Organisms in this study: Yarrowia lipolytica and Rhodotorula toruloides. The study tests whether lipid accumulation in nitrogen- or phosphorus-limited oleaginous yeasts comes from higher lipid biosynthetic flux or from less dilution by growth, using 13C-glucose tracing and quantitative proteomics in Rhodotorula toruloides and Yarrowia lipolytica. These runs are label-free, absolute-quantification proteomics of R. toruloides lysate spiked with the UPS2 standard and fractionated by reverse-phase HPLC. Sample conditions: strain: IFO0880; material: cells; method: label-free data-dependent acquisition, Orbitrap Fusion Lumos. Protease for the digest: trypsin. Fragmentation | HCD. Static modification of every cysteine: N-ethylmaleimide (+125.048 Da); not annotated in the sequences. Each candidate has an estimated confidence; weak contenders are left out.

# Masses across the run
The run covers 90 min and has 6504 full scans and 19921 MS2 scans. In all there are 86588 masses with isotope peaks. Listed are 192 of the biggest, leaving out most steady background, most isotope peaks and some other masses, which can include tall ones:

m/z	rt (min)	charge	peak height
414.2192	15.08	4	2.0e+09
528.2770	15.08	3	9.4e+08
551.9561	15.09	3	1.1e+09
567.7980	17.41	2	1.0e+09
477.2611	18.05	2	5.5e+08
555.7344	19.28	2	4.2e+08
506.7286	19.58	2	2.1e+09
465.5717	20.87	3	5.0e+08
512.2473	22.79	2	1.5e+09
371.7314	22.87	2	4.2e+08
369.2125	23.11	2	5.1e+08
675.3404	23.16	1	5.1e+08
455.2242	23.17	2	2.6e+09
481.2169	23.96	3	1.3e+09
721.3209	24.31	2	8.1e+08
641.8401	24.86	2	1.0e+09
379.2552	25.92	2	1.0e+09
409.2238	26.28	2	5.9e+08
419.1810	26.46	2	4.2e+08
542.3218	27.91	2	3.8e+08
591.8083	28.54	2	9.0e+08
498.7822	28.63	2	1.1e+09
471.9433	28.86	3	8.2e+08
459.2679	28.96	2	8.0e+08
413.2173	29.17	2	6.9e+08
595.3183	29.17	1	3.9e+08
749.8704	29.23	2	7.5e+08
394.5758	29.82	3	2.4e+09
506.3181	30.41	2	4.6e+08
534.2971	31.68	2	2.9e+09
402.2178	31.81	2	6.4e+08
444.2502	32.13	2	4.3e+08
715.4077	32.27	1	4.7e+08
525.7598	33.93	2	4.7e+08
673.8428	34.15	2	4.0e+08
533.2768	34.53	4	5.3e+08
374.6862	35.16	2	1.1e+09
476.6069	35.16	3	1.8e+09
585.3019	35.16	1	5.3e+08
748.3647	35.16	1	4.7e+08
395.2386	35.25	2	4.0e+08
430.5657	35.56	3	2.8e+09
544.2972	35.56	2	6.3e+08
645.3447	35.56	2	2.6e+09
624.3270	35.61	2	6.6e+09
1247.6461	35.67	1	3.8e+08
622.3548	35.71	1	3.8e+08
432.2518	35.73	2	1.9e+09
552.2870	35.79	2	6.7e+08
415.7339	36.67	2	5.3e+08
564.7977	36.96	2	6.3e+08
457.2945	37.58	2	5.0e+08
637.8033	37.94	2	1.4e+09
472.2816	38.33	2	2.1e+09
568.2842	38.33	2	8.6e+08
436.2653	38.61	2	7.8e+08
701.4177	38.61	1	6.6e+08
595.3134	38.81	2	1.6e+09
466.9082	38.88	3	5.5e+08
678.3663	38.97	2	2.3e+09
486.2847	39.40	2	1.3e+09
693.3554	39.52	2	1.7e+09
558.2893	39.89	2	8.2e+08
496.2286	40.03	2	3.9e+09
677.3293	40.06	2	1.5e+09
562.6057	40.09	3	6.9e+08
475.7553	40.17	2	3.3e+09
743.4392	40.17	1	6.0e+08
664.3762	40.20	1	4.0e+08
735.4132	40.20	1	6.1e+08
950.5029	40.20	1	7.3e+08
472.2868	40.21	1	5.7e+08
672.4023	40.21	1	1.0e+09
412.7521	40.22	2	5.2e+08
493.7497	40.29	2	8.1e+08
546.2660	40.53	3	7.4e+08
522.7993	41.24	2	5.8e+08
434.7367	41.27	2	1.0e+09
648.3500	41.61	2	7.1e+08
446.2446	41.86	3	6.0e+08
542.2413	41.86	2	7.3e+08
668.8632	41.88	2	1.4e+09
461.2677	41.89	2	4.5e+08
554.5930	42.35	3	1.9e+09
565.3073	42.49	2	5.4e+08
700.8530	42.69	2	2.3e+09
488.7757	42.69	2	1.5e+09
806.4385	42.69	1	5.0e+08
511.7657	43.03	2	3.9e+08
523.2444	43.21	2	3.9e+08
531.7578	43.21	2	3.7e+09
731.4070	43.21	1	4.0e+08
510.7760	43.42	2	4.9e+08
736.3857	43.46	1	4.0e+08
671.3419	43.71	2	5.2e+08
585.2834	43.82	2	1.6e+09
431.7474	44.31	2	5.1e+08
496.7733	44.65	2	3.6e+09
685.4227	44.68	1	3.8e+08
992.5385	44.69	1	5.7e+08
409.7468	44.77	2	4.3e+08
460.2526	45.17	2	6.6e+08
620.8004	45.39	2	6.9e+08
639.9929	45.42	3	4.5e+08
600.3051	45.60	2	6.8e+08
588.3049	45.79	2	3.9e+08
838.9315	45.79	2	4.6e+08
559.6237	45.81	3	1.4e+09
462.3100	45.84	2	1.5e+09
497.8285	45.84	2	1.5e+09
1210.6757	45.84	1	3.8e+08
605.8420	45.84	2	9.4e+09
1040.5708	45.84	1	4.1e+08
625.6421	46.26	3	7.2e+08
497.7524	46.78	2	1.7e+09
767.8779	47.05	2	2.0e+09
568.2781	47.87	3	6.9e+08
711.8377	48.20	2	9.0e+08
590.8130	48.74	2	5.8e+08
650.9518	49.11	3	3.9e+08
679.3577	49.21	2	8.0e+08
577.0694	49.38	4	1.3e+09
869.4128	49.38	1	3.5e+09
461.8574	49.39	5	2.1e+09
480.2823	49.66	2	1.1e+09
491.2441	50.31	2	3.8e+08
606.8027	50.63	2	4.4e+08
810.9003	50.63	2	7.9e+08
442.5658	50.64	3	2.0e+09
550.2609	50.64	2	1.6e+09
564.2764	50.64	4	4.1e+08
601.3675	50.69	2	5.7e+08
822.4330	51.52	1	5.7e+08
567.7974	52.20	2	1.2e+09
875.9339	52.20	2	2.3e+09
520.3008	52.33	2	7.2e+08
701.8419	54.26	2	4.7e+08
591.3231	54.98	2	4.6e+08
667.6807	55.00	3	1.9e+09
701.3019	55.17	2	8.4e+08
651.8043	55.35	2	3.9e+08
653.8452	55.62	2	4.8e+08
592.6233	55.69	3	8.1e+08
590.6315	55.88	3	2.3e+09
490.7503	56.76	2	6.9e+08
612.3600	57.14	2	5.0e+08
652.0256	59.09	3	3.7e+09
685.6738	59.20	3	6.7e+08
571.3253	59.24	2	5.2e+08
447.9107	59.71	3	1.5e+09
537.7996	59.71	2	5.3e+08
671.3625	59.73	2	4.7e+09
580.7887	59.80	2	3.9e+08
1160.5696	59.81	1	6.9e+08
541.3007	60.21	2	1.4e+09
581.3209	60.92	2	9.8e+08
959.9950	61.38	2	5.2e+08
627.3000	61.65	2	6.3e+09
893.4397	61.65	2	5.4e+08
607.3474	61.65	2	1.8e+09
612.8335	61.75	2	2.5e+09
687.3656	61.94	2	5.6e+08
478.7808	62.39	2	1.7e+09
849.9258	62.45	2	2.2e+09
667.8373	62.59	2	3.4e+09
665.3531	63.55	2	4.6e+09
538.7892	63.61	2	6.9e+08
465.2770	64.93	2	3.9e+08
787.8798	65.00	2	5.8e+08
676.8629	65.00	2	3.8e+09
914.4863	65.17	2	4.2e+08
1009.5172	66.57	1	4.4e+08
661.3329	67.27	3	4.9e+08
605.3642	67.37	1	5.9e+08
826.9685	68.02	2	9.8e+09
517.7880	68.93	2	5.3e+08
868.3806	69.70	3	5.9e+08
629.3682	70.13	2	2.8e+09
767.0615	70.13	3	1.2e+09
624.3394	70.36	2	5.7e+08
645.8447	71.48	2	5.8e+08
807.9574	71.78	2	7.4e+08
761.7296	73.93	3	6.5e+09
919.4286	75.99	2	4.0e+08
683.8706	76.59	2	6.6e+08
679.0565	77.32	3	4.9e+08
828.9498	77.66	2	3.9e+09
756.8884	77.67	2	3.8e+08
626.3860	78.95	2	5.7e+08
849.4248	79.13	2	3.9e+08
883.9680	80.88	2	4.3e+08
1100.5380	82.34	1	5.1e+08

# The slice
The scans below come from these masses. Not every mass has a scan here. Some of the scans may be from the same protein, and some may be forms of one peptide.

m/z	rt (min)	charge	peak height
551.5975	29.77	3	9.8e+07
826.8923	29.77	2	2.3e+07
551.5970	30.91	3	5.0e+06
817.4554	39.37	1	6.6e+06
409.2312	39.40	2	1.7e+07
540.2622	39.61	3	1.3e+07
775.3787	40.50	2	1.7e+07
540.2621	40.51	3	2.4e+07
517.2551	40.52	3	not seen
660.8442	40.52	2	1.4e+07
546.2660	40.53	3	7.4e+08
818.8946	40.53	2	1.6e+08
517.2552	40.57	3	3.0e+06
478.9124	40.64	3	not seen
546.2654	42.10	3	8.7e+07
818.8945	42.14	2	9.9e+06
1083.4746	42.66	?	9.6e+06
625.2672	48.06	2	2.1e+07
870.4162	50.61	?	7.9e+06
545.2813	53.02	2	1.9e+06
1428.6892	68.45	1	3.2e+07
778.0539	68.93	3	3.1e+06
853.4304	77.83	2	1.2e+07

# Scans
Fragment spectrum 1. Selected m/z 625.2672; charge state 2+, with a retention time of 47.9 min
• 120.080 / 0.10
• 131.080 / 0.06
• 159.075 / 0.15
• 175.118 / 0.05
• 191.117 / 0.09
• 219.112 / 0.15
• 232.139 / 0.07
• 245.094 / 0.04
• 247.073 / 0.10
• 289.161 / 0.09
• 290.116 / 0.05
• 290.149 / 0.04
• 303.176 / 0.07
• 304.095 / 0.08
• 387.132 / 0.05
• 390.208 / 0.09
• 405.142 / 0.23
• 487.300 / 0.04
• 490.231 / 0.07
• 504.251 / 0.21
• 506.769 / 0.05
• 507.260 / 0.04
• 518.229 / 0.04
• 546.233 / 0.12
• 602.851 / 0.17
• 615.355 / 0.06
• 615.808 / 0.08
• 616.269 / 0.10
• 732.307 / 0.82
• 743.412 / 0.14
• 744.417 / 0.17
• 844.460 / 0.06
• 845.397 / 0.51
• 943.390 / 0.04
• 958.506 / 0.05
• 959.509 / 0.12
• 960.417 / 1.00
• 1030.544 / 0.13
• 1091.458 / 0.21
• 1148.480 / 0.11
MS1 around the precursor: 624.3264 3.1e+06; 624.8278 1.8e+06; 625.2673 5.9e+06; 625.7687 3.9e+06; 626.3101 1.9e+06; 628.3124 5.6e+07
Assignment: TGMDLCNTGGR
Reliability: 99%
Assigned peaks: y8 960.417, y6 732.307, y7 845.397, b4 405.142, y9 1091.458, y5 504.251, b2 159.075, y9 2+ 546.233, y10 1148.480, internal MD 247.073, y4 390.208, y3 289.161, internal GMD 304.095, a5 490.231, y2 232.139, a2 131.080, b4-H2O 387.132, b3 290.116, y1 175.118, y8-NH3 943.390, b5 518.229

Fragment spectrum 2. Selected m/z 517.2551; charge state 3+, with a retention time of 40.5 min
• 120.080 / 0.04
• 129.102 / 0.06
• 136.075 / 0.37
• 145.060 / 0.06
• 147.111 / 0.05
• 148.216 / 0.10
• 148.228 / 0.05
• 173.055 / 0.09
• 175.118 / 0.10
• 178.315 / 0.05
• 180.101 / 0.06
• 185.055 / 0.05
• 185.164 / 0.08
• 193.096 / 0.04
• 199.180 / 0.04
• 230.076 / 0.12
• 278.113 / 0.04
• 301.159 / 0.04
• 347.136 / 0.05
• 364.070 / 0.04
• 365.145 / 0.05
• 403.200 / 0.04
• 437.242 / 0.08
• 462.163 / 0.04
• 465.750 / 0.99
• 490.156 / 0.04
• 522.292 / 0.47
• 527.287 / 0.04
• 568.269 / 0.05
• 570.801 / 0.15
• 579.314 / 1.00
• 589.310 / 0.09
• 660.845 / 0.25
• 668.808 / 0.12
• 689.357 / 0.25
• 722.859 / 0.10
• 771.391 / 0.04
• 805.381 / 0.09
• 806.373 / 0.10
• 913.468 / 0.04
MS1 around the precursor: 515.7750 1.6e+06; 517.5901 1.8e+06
Assignment: DGGYNLGGMTGRPVR
Reliability: 99%
Assigned peaks: y11 2+ 579.314, y9 2+ 465.750, y10 2+ 522.292, Imm-Y 136.075, y12 2+ 660.845, y13 2+ 689.357, y11-NH3 2+ 570.801, b3 230.076, y1 175.118, b2 173.055, y8 2+ 437.242, a2 145.060, internal GGMT 347.136, internal YN 278.113, y9-NH3 913.468, b5-NH3 490.156

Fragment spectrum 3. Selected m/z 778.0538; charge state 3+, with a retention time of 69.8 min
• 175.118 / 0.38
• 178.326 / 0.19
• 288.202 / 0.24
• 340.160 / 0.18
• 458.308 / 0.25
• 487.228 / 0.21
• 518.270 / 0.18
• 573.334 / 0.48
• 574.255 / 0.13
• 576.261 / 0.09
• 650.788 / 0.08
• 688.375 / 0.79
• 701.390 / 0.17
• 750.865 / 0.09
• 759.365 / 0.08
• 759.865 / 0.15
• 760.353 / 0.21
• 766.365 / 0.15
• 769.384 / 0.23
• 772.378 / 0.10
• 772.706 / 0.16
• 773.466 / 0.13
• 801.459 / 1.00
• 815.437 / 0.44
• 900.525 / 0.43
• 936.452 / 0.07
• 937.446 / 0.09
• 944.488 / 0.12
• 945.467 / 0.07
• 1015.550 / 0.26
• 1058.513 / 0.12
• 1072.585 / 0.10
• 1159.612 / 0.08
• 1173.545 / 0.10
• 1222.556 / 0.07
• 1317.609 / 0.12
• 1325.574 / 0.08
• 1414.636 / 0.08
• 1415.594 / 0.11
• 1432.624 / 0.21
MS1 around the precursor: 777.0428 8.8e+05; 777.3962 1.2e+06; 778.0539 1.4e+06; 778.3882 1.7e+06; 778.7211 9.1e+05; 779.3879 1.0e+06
Assignment: RFVDGLIVDGSDNENQDGLIR
Reliability: 99%
Assigned peaks: b7 801.459, b6 688.375, y5 573.334, y7 815.437, b8 900.525, y1 175.118, b9 1015.550, y4 458.308, y2 288.202, y13 1432.624, b4 518.270, y6 701.390, p-NH3 3+ M+1 772.706, b14 2+ M+1 759.865, a7 773.466, y12 1317.609, y9 1058.513, y8 944.488, y13-NH3 1415.594, y10 1173.545, p-NH3 3+ 772.378, b10 1072.585, y13-H2O 1414.636, b14 2+ 759.365, b11 1159.612, y12-NH3 2+ 650.788

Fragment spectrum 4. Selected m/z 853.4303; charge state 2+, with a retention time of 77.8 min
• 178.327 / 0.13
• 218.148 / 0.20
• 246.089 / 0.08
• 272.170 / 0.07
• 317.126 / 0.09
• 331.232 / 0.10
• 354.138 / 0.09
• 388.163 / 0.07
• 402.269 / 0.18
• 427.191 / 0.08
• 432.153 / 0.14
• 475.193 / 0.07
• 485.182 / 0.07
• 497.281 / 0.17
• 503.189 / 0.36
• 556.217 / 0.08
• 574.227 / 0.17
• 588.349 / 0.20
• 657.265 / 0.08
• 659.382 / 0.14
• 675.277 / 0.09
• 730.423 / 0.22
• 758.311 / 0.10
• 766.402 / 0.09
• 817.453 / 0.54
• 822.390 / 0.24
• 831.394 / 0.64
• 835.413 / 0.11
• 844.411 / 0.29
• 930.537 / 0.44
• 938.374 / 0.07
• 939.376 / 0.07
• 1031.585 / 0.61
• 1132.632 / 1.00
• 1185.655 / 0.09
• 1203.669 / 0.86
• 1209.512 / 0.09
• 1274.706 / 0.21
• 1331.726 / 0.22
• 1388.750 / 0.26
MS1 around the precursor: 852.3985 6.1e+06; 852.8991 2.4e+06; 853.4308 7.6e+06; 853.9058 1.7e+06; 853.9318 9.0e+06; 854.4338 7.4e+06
Assignment: ADMGGAATTLSAAWAIAK
Reliability: 99%
Assigned peaks: y11 1132.632, y12 1203.669, y10 1031.585, y8 817.453, y9 930.537, b6 503.189, y15 1388.750, y7 730.423, y14 1331.726, y13 1274.706, y2 218.148, y5 588.349, y4 402.269, b7 574.227, y6 659.382, b5 432.153, y3 331.232, b9-H2O 758.311, internal MGGA 317.126, b8 675.277, y12-H2O 1185.655, internal MGG 246.089, b8-H2O 657.265, b7-H2O 556.217, a6 475.193, b6-H2O 485.182

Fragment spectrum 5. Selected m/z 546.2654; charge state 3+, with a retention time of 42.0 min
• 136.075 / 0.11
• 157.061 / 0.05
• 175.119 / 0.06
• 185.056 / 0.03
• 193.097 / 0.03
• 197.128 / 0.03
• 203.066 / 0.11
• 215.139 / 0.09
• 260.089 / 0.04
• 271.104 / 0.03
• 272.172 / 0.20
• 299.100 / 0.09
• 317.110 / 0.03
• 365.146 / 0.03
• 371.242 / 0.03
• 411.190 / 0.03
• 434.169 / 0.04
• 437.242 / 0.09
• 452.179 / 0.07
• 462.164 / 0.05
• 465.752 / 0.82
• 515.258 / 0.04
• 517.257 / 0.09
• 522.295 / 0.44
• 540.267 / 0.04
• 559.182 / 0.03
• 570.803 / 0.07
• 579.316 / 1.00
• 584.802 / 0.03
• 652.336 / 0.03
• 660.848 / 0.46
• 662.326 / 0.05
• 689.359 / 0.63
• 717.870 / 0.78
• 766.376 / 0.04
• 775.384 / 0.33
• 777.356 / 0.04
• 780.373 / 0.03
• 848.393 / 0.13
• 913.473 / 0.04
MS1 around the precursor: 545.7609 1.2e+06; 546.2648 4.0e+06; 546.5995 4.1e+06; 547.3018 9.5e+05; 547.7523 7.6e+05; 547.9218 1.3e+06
Compared with scan 2, the neutral mass is about 87.03 Da heavier. The peaks in common include that scan's y1, y8 2+, y9 2+, y10 2+, y11 2+, y12 2+ and y13 2+. Moved by the same mass: that scan's b2 to 260.089 (b3 here), b3 to 317.110 (b4 here).
Assignment: SDGGYNLGGMTGRPVR
Reliability: 99%
Assigned peaks: y11 2+ 579.316, y9 2+ 465.752, y14 2+ 717.870, y13 2+ 689.359, y12 2+ 660.848, y10 2+ 522.295, y15 2+ 775.384, Imm-Y 136.075, b2 203.066, y15 3+ 517.257, b4-H2O 299.100, y8 2+ 437.242, y11-NH3 2+ 570.803, y1 175.119, b5-H2O 462.164, y15-H2O 2+ 766.376, y9-NH3 913.473, p-H2O 3+ 540.267, b3 260.089, internal PV 197.128, b4 317.110, y3 371.242, y12-NH3 2+ 652.336, b2-H2O 185.056

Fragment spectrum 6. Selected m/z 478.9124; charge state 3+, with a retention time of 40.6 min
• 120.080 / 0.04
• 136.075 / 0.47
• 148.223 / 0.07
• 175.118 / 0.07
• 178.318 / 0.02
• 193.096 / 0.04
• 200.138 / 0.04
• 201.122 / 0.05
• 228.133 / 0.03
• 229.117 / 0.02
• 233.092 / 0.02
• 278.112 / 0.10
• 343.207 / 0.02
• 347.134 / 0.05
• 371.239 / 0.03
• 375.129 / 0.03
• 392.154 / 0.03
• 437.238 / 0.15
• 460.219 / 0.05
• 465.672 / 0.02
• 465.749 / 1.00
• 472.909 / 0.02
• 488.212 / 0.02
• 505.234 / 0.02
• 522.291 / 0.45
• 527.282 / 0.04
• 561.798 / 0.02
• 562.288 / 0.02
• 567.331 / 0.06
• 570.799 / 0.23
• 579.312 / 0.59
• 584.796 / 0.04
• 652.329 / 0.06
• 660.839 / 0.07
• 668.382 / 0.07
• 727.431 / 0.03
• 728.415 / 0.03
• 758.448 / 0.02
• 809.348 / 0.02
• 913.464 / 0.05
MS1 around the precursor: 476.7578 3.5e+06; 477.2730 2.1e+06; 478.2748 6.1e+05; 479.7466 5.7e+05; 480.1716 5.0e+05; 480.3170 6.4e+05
Compared with scan 2, this peptide measures about 115.03 Da lighter. The peaks in common include that scan's y1, y8 2+, y9 2+, y10 2+, y11 2+ and y12 2+.
Assignment: GGYNLGGMTGRPVR
Reliability: 99%
Assigned peaks: y9 2+ 465.749, y11 2+ 579.312, Imm-Y 136.075, y10 2+ 522.291, y11-NH3 2+ 570.799, y8 2+ 437.238, b3 278.112, y1 175.118, y12 2+ 660.839, y6-NH3 668.382, y5-NH3 567.331, y12-NH3 2+ 652.329, internal GGMT 347.134, y9-NH3 913.464, internal NL-CO 200.138, y3 371.239, internal NL 228.133, b4-NH3 375.129, b4 392.154, b5 505.234, p-H2O 3+ 472.909, y6 2+ 343.207, b5-NH3 488.212

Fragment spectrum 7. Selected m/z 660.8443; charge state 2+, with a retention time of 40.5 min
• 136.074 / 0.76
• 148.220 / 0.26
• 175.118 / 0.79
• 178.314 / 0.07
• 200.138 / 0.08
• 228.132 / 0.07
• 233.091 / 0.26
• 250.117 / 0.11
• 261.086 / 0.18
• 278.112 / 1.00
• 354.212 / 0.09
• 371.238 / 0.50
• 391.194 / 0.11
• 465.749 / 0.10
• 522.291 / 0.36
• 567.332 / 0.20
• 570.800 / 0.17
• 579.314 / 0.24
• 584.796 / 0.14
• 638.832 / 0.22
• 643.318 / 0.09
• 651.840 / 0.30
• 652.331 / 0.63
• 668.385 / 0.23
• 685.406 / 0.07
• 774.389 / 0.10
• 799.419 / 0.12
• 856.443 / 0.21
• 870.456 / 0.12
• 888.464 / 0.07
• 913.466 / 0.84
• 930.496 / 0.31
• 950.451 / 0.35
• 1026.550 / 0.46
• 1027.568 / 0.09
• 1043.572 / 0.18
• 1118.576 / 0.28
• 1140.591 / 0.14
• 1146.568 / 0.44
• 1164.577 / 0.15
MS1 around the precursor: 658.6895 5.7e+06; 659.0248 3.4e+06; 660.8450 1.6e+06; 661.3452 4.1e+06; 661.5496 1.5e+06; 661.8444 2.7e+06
Against scan 6, the neutral mass is about 114.04 Da lighter. The peaks in common include that scan's y1, y3, y9 2+, y10 2+ and y11 2+. Moved by the same mass: scan 6's b4 to 278.112 (b2 here), b5 to 391.194 (b3 here).
Assignment: YNLGGMTGRPVR
Reliability: 99%
Assigned peaks: b2 278.112, y9-NH3 913.466, y1 175.118, Imm-Y 136.074, p-NH3 2+ 652.331, y3 371.238, y10-NH3 1026.550, b11 1146.568, y10 2+ 522.291, b9 950.451, y9 930.496, p-H2O 2+ 651.840, a11 1118.576, y11 2+ 579.314, y6-NH3 668.385, y8-NH3 856.443, y5-NH3 567.332, y10 1043.572, b2-NH3 261.086, y11-NH3 2+ 570.800, y11-NH3 1140.591, y7-NH3 799.419, a2 250.117, b3 391.194, y9 2+ 465.749, y3-NH3 354.212, internal NL-CO 200.138, internal NL 228.132, y6 685.406

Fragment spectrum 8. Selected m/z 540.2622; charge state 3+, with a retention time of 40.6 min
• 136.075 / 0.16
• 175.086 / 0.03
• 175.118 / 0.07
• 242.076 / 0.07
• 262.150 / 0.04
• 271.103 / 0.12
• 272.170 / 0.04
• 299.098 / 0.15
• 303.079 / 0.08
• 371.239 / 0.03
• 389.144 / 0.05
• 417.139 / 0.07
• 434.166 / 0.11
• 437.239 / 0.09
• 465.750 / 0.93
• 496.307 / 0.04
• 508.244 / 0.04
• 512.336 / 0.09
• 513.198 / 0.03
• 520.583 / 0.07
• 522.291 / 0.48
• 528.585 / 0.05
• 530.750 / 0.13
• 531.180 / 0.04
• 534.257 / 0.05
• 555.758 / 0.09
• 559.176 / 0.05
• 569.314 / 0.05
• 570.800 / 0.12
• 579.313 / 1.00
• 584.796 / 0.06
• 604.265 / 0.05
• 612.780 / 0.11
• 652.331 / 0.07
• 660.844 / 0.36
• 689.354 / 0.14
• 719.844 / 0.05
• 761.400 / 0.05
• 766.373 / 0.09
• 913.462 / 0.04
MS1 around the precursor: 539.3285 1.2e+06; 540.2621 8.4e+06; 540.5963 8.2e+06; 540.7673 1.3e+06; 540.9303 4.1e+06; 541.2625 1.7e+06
Against scan 5, this peptide measures about 18.01 Da lighter. Shared peaks include scan 5's y1, y3, y8 2+, y9 2+, y10 2+, y11 2+, y12 2+ and y13 2+. Shifted by that mass, divided by the ion's charge: scan 5's b3 to 242.076, b4 to 299.098, y15 2+ to 766.373.
Assignment: SD(-18.01)GGYNLGGMTGRPVR
Reliability: 80%
Close rivals: S(-18.01)DGGYNLGGMTGRPVR, probability 10%
The doubt is over which residue is modified.
Assigned peaks for the leading candidate: y11 2+ 579.313, y9 2+ 465.750, y10 2+ 522.291, y12 2+ 660.844, Imm-Y 136.075, b4 299.098, y13 2+ 689.354, y11-NH3 2+ 570.800, a4 271.103, y8 2+ 437.239, y15 2+ 766.373, y1 175.118, b3 242.076, y12-NH3 2+ 652.331, b6-NH3 559.176, p-H2O 3+ 534.257, y9-NH3 913.462, y3 371.239

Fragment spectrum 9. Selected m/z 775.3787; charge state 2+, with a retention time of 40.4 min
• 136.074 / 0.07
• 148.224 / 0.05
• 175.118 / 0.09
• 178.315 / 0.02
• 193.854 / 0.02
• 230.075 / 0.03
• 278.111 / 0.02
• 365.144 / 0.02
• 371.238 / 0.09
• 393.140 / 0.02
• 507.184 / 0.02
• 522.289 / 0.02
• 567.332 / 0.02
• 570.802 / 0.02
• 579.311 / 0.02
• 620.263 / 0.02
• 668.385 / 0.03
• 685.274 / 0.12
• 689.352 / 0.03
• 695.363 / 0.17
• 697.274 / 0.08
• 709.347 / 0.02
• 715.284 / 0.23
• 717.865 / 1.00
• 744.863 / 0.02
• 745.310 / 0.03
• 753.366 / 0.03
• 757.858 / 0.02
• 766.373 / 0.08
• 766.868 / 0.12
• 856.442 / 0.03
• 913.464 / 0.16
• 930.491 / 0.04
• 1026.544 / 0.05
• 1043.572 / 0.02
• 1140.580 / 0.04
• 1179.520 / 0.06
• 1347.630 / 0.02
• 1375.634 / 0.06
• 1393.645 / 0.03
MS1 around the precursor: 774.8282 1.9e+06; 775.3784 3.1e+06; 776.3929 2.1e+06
Same neutral mass as scan 2, at another charge and at about the same time. Recurring here: scan 2's b3, y1, y10 2+, y11 2+ and y13 2+.
Assignment: DGGYNLGGMTGRPVR
Reliability: 99%
Assigned peaks: y14 2+ 717.865, y9-NH3 913.464, p-NH3 2+ 766.868, y1 175.118, y3 371.238, p-H2O 2+ 766.373, Imm-Y 136.074, b14 1375.634, b12 1179.520, y10-NH3 1026.544, y11-NH3 1140.580, y9 930.491, y8-NH3 856.442, y13 2+ 689.352, y6-NH3 668.385, b3 230.075, b6 620.263, y14-NH3 2+ 709.347, y10 1043.572, b5 507.184, a4 365.144, internal YN 278.111, y11-NH3 2+ 570.802, y10 2+ 522.289, y5-NH3 567.332, b4 393.140, y11 2+ 579.311

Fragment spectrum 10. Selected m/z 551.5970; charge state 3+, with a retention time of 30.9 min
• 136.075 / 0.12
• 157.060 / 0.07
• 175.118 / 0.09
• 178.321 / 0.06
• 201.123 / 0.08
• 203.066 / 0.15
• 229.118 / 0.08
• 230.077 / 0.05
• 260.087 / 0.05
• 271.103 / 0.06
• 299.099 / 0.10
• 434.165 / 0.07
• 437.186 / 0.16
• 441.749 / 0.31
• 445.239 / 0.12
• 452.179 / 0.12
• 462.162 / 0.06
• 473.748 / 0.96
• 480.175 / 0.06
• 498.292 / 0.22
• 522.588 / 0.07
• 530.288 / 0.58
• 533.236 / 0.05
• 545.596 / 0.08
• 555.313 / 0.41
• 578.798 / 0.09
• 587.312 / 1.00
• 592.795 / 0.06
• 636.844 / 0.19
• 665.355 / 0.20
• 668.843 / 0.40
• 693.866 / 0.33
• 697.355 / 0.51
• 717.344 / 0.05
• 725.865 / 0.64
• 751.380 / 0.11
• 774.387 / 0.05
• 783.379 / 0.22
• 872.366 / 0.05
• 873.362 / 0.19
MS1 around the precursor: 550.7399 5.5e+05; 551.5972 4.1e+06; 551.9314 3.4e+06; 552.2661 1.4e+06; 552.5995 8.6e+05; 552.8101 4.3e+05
Compared with scan 5, this peptide measures about 15.99 Da heavier. Shared peaks include scan 5's b2, b3 and y1. Moved by the same mass, divided by the ion's charge: that scan's y8 2+ to 445.239, y9 2+ to 473.748, y10 2+ to 530.288, y11 2+ to 587.312, y12 2+ to 668.843.
Assignment: SDGGYNLGGM(+15.99)TGRPVR
Reliability: 99%
Assigned peaks: y11 2+ 587.312, y9 2+ 473.748, y14 2+ 725.865, y10 2+ 530.288, y13 2+ 697.355, y11-CH4SO 2+ 555.313, y12 2+ 668.843, y14-CH4SO 2+ 693.866, y9-CH4SO 2+ 441.749, y15 2+ 783.379, y10-CH4SO 2+ 498.292, y13-CH4SO 2+ 665.355, y12-CH4SO 2+ 636.844, b2 203.066, Imm-Y 136.075, a5 452.179, y8 2+ 445.239, y15-CH4SO 2+ 751.380, b4-H2O 299.099, y11-NH3 2+ 578.798, y1 175.118, p-H2O 3+ 545.596, y15 3+ 522.588, b5-H2O 462.162, b5 480.175, b3 260.087, internal DGG 230.077

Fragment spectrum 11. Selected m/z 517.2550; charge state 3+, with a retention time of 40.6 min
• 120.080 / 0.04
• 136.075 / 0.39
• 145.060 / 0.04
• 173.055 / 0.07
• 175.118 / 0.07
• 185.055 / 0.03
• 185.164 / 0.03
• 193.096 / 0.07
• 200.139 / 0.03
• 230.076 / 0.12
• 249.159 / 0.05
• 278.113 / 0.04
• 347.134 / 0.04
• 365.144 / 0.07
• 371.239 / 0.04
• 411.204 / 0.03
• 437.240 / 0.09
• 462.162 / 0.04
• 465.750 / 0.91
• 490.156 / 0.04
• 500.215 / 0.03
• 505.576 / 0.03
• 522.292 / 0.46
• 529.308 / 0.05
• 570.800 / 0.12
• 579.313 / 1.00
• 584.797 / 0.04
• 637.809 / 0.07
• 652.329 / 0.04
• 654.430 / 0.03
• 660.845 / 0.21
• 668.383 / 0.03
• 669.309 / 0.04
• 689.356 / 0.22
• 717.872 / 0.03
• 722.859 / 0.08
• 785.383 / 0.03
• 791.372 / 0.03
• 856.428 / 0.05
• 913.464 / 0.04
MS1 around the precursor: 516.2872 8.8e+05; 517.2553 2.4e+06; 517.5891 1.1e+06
The same precursor as scan 2 and at about the same time. Shared peaks include scan 2's b3, y1, y8 2+, y9 2+, y10 2+, y11 2+, y12 2+ and y13 2+.
Assignment: DGGYNLGGMTGRPVR
Reliability: 99%
Assigned peaks: y11 2+ 579.313, y9 2+ 465.750, y10 2+ 522.292, Imm-Y 136.075, y13 2+ 689.356, y12 2+ 660.845, y11-NH3 2+ 570.800, b3 230.076, y8 2+ 437.240, b2 173.055, y1 175.118, internal YN 278.113, a2 145.060, y9-NH3 913.464, y12-NH3 2+ 652.329, b5-NH3 490.156, y3 371.239, y6-NH3 668.383, y14 2+ 717.872

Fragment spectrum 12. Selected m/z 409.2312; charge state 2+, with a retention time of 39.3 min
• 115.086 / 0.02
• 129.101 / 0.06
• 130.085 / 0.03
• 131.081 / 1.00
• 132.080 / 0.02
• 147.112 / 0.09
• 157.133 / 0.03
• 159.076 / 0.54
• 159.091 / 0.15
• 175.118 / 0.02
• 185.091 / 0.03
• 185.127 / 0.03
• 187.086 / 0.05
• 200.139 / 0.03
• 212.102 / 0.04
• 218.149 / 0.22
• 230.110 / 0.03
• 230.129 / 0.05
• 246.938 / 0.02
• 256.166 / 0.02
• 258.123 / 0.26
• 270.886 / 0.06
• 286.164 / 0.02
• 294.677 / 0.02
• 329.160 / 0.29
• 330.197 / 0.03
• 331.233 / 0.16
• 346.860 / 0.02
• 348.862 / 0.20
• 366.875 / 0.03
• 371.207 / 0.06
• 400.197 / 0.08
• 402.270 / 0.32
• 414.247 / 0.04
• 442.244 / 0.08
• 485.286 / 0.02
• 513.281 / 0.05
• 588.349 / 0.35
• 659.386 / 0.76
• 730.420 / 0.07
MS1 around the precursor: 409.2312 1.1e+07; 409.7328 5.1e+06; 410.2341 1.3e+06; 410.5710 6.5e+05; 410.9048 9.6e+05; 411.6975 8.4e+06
Compared with scan 4, this peptide measures about 888.40 Da lighter. Shared peaks include scan 4's y2, y3, y4, y5, y6 and y7.
Assignment: SAAWAIAK
Reliability: 99%
Assigned peaks: a2 131.081, y6 659.386, b2 159.076, y5 588.349, y4 402.270, internal AAW 329.160, internal AW 258.123, y2 218.149, y3 331.233, Imm-W 159.091, y1 147.112, internal AAWA 400.197, internal AWAI 442.244, y7 730.420, y1-H2O 129.101, internal WAI 371.207, internal AW-CO 230.129, b3-H2O 212.102, y6 2+ 330.197, y2-H2O 200.139, b3 230.110, y1-NH3 130.085, internal AI-CO 157.133, internal AI 185.127, y5-NH3 2+ 286.164, y5 2+ 294.677, internal AIA 256.166

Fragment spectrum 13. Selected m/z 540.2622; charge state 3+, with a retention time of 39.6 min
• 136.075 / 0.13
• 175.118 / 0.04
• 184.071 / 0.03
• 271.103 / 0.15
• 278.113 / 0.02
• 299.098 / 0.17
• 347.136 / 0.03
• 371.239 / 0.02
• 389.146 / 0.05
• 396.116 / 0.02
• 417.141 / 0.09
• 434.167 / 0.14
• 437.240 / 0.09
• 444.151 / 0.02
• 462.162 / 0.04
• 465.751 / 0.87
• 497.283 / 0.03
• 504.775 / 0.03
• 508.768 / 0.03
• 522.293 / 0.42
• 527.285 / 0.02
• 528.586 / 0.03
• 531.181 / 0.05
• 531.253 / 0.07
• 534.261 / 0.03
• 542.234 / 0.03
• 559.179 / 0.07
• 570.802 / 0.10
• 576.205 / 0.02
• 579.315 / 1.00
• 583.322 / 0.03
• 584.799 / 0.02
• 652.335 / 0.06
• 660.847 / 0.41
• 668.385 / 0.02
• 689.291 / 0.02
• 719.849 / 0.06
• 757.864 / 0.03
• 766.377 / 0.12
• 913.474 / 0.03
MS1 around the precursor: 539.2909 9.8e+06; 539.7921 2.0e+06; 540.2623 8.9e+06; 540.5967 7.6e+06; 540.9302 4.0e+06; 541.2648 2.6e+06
Against scan 5, the neutral mass is about 18.01 Da lighter. Shared peaks include that scan's y1, y3, y8 2+, y9 2+, y10 2+, y11 2+ and y12 2+. Shifted by that mass, divided by the ion's charge: that scan's b4 to 299.098, y15 2+ to 766.377.
Assignment: SD(-18.01)GGYNLGGMTGRPVR
Reliability: 80%
Close rivals: S(-18.01)DGGYNLGGMTGRPVR, probability 5%
The doubt is over which residue is modified.
Assigned peaks for the leading candidate: y11 2+ 579.315, y9 2+ 465.751, y10 2+ 522.293, y12 2+ 660.847, b4 299.098, a4 271.103, a5 434.167, Imm-Y 136.075, y15 2+ 766.377, y11-NH3 2+ 570.802, y8 2+ 437.240, b6-NH3 559.179, y12-NH3 2+ 652.335, y1 175.118, b5 462.162, p-H2O 3+ 534.261, internal GGMT 347.136, y9-NH3 913.474, y15-NH3 2+ 757.864, b7 689.291, y3 371.239, y6-NH3 668.385, b6 576.205, b5-H2O 444.151, internal YN 278.113

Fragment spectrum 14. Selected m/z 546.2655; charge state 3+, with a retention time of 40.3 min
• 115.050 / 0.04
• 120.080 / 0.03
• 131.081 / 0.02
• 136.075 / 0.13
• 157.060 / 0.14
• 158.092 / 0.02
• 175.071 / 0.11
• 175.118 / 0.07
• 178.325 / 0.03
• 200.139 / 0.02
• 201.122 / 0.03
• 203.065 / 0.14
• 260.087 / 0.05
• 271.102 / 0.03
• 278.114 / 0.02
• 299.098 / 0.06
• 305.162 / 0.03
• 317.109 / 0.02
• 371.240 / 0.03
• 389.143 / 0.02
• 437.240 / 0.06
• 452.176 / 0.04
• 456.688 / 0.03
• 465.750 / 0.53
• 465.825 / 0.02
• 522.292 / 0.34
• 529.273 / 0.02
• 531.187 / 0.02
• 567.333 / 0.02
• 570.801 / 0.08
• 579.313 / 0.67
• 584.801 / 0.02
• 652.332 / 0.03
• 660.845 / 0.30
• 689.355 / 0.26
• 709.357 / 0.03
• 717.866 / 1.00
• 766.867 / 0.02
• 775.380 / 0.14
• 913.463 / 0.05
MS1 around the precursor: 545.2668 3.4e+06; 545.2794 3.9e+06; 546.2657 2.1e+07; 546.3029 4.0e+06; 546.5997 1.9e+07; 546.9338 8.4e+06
Same precursor as scan 5, but 2 min earlier. Recurring here: that scan's y8 2+, y9 2+, y10 2+, y11 2+, y12 2+, y13 2+, y14 2+ and y15 2+.
Assignment: SDGGYNLGGMTGRPVR
Reliability: 99%
Assigned peaks: y14 2+ 717.866, y11 2+ 579.313, y9 2+ 465.750, y10 2+ 522.292, y12 2+ 660.845, y13 2+ 689.355, b2 203.065, y15 2+ 775.380, Imm-Y 136.075, a2 175.071, y11-NH3 2+ 570.801, y1 175.118, y8 2+ 437.240, b4-H2O 299.098, y9-NH3 913.463, b3 260.087, internal GG 115.050, y14-NH3 2+ 709.357, y3 371.240, y12-NH3 2+ 652.332, y5-NH3 567.333, b4 317.109, internal YN 278.114, y1-NH3 158.092, y15-NH3 2+ 766.867

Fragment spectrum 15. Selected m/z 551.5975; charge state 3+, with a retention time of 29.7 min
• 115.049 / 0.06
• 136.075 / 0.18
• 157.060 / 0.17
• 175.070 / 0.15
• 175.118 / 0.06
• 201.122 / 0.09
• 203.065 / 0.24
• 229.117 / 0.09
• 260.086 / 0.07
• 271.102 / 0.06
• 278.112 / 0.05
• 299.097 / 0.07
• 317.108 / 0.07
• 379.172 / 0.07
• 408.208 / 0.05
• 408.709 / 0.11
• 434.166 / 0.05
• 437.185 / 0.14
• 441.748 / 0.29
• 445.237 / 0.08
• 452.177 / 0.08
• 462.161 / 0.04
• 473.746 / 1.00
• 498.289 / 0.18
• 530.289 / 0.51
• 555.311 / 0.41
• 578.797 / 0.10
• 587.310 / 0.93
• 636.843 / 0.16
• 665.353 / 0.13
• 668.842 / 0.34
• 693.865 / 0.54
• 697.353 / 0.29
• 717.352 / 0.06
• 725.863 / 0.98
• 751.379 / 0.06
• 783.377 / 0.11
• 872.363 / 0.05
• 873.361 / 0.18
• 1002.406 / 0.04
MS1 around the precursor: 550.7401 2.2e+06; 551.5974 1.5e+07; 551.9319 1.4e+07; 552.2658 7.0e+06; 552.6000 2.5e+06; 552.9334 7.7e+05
The same precursor as scan 10. The peaks in common include scan 10's y8 2+, y9 2+, y10 2+, y11 2+, y12 2+, y13 2+, y14 2+ and y15 2+.
Assignment: SDGGYNLGGM(+15.99)TGRPVR
Reliability: 99%
Assigned peaks: y9 2+ 473.746, y14 2+ 725.863, y11 2+ 587.310, y14-CH4SO 2+ 693.865, y10 2+ 530.289, y11-CH4SO 2+ 555.311, y12 2+ 668.842, y9-CH4SO 2+ 441.748, y13 2+ 697.353, b2 203.065, y10-CH4SO 2+ 498.289, Imm-Y 136.075, y12-CH4SO 2+ 636.843, a2 175.070, y13-CH4SO 2+ 665.353, y15 2+ 783.377, y11-NH3 2+ 578.797, y8 2+ 445.237, b4-H2O 299.097, b3 260.086, b4 317.108, y15-CH4SO 2+ 751.379, y14-NH3 2+ 717.352, y1 175.118, internal GG 115.049, y7-NH3 2+ 408.208, internal YN 278.112, b5-H2O 462.161

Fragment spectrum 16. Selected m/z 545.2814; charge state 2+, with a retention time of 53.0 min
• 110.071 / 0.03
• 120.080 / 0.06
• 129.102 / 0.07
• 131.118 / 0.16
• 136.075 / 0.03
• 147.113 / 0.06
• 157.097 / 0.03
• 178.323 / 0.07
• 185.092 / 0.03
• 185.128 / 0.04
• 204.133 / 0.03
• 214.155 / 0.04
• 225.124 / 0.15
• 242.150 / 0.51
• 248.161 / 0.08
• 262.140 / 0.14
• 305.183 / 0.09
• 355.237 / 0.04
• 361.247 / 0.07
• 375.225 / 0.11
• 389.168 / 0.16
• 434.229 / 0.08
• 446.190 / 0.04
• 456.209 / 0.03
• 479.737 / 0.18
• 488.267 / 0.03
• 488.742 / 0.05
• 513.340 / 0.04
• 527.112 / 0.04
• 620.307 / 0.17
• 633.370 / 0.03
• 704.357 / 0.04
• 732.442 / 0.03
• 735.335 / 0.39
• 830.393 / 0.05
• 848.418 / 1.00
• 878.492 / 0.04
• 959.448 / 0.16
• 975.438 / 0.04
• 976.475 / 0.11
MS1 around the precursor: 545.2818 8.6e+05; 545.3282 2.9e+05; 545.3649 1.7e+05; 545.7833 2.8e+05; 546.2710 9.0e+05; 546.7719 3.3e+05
Assignment: IQLDWETGK
Reliability: 99%
Assigned peaks: y7 848.418, b2 242.150, y6 735.335, y8-H2O 2+ 479.737, y5 620.307, y8-NH3 959.448, b2-NH3 225.124, y8 976.475, y3 305.183, y4 434.229, y1-H2O 129.102, y1 147.113, y8 2+ 488.742, b3 355.237, a2 214.155, y2 204.133

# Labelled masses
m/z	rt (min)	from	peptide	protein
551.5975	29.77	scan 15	SDGGYNLGGM(+15.99)TGRPVR	Cytosol aminopeptidase family, catalytic domain-domain containing protein (A0A2T0AFA6)
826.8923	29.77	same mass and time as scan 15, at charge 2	SDGGYNLGGM(+15.99)TGRPVR	Cytosol aminopeptidase family, catalytic domain-domain containing protein (A0A2T0AFA6)
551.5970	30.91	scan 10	SDGGYNLGGM(+15.99)TGRPVR	Cytosol aminopeptidase family, catalytic domain-domain containing protein (A0A2T0AFA6)
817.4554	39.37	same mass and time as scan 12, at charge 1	SAAWAIAK	Cytosol aminopeptidase family, catalytic domain-domain containing protein (A0A2T0AFA6)
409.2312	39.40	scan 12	SAAWAIAK	Cytosol aminopeptidase family, catalytic domain-domain containing protein (A0A2T0AFA6)
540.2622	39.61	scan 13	SD(-18.01)GGYNLGGMTGRPVR (site uncertain)	Cytosol aminopeptidase family, catalytic domain-domain containing protein (A0A2T0AFA6)
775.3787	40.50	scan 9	DGGYNLGGMTGRPVR	Cytosol aminopeptidase family, catalytic domain-domain containing protein (A0A2T0AFA6)
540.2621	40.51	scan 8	SD(-18.01)GGYNLGGMTGRPVR (site uncertain)	Cytosol aminopeptidase family, catalytic domain-domain containing protein (A0A2T0AFA6)
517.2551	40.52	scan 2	DGGYNLGGMTGRPVR	Cytosol aminopeptidase family, catalytic domain-domain containing protein (A0A2T0AFA6)
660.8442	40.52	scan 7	YNLGGMTGRPVR	Cytosol aminopeptidase family, catalytic domain-domain containing protein (A0A2T0AFA6)
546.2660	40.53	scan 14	SDGGYNLGGMTGRPVR	Cytosol aminopeptidase family, catalytic domain-domain containing protein (A0A2T0AFA6)
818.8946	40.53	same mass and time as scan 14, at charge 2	SDGGYNLGGMTGRPVR	Cytosol aminopeptidase family, catalytic domain-domain containing protein (A0A2T0AFA6)
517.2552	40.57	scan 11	DGGYNLGGMTGRPVR	Cytosol aminopeptidase family, catalytic domain-domain containing protein (A0A2T0AFA6)
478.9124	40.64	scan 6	GGYNLGGMTGRPVR	Cytosol aminopeptidase family, catalytic domain-domain containing protein (A0A2T0AFA6)
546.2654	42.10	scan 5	SDGGYNLGGMTGRPVR	Cytosol aminopeptidase family, catalytic domain-domain containing protein (A0A2T0AFA6)
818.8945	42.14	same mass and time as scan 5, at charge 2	SDGGYNLGGMTGRPVR	Cytosol aminopeptidase family, catalytic domain-domain containing protein (A0A2T0AFA6)
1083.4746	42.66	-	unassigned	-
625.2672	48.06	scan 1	TGMDLCNTGGR	Cytosol aminopeptidase family, catalytic domain-domain containing protein (A0A2T0AFA6)
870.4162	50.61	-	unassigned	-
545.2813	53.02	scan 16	IQLDWETGK	Cytosol aminopeptidase family, catalytic domain-domain containing protein (A0A2T0AFA6)
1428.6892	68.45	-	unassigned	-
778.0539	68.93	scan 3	RFVDGLIVDGSDNENQDGLIR	Cytosol aminopeptidase family, catalytic domain-domain containing protein (A0A2T0AFA6)
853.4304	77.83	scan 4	ADMGGAATTLSAAWAIAK	Cytosol aminopeptidase family, catalytic domain-domain containing protein (A0A2T0AFA6)

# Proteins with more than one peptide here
- Scans 1, 2, 3, 4, 5, 6, 7, 8, 9, 10, 11, 12, 13, 14, 15 and 16: 9 peptides of Cytosol aminopeptidase family, catalytic domain-domain containing protein (AAT19DRAFT_12096, A0A2T0AFA6). These scans cover residues 178-186, 299-316, 441-451, 464-484 and 499-514 of its 526 residues.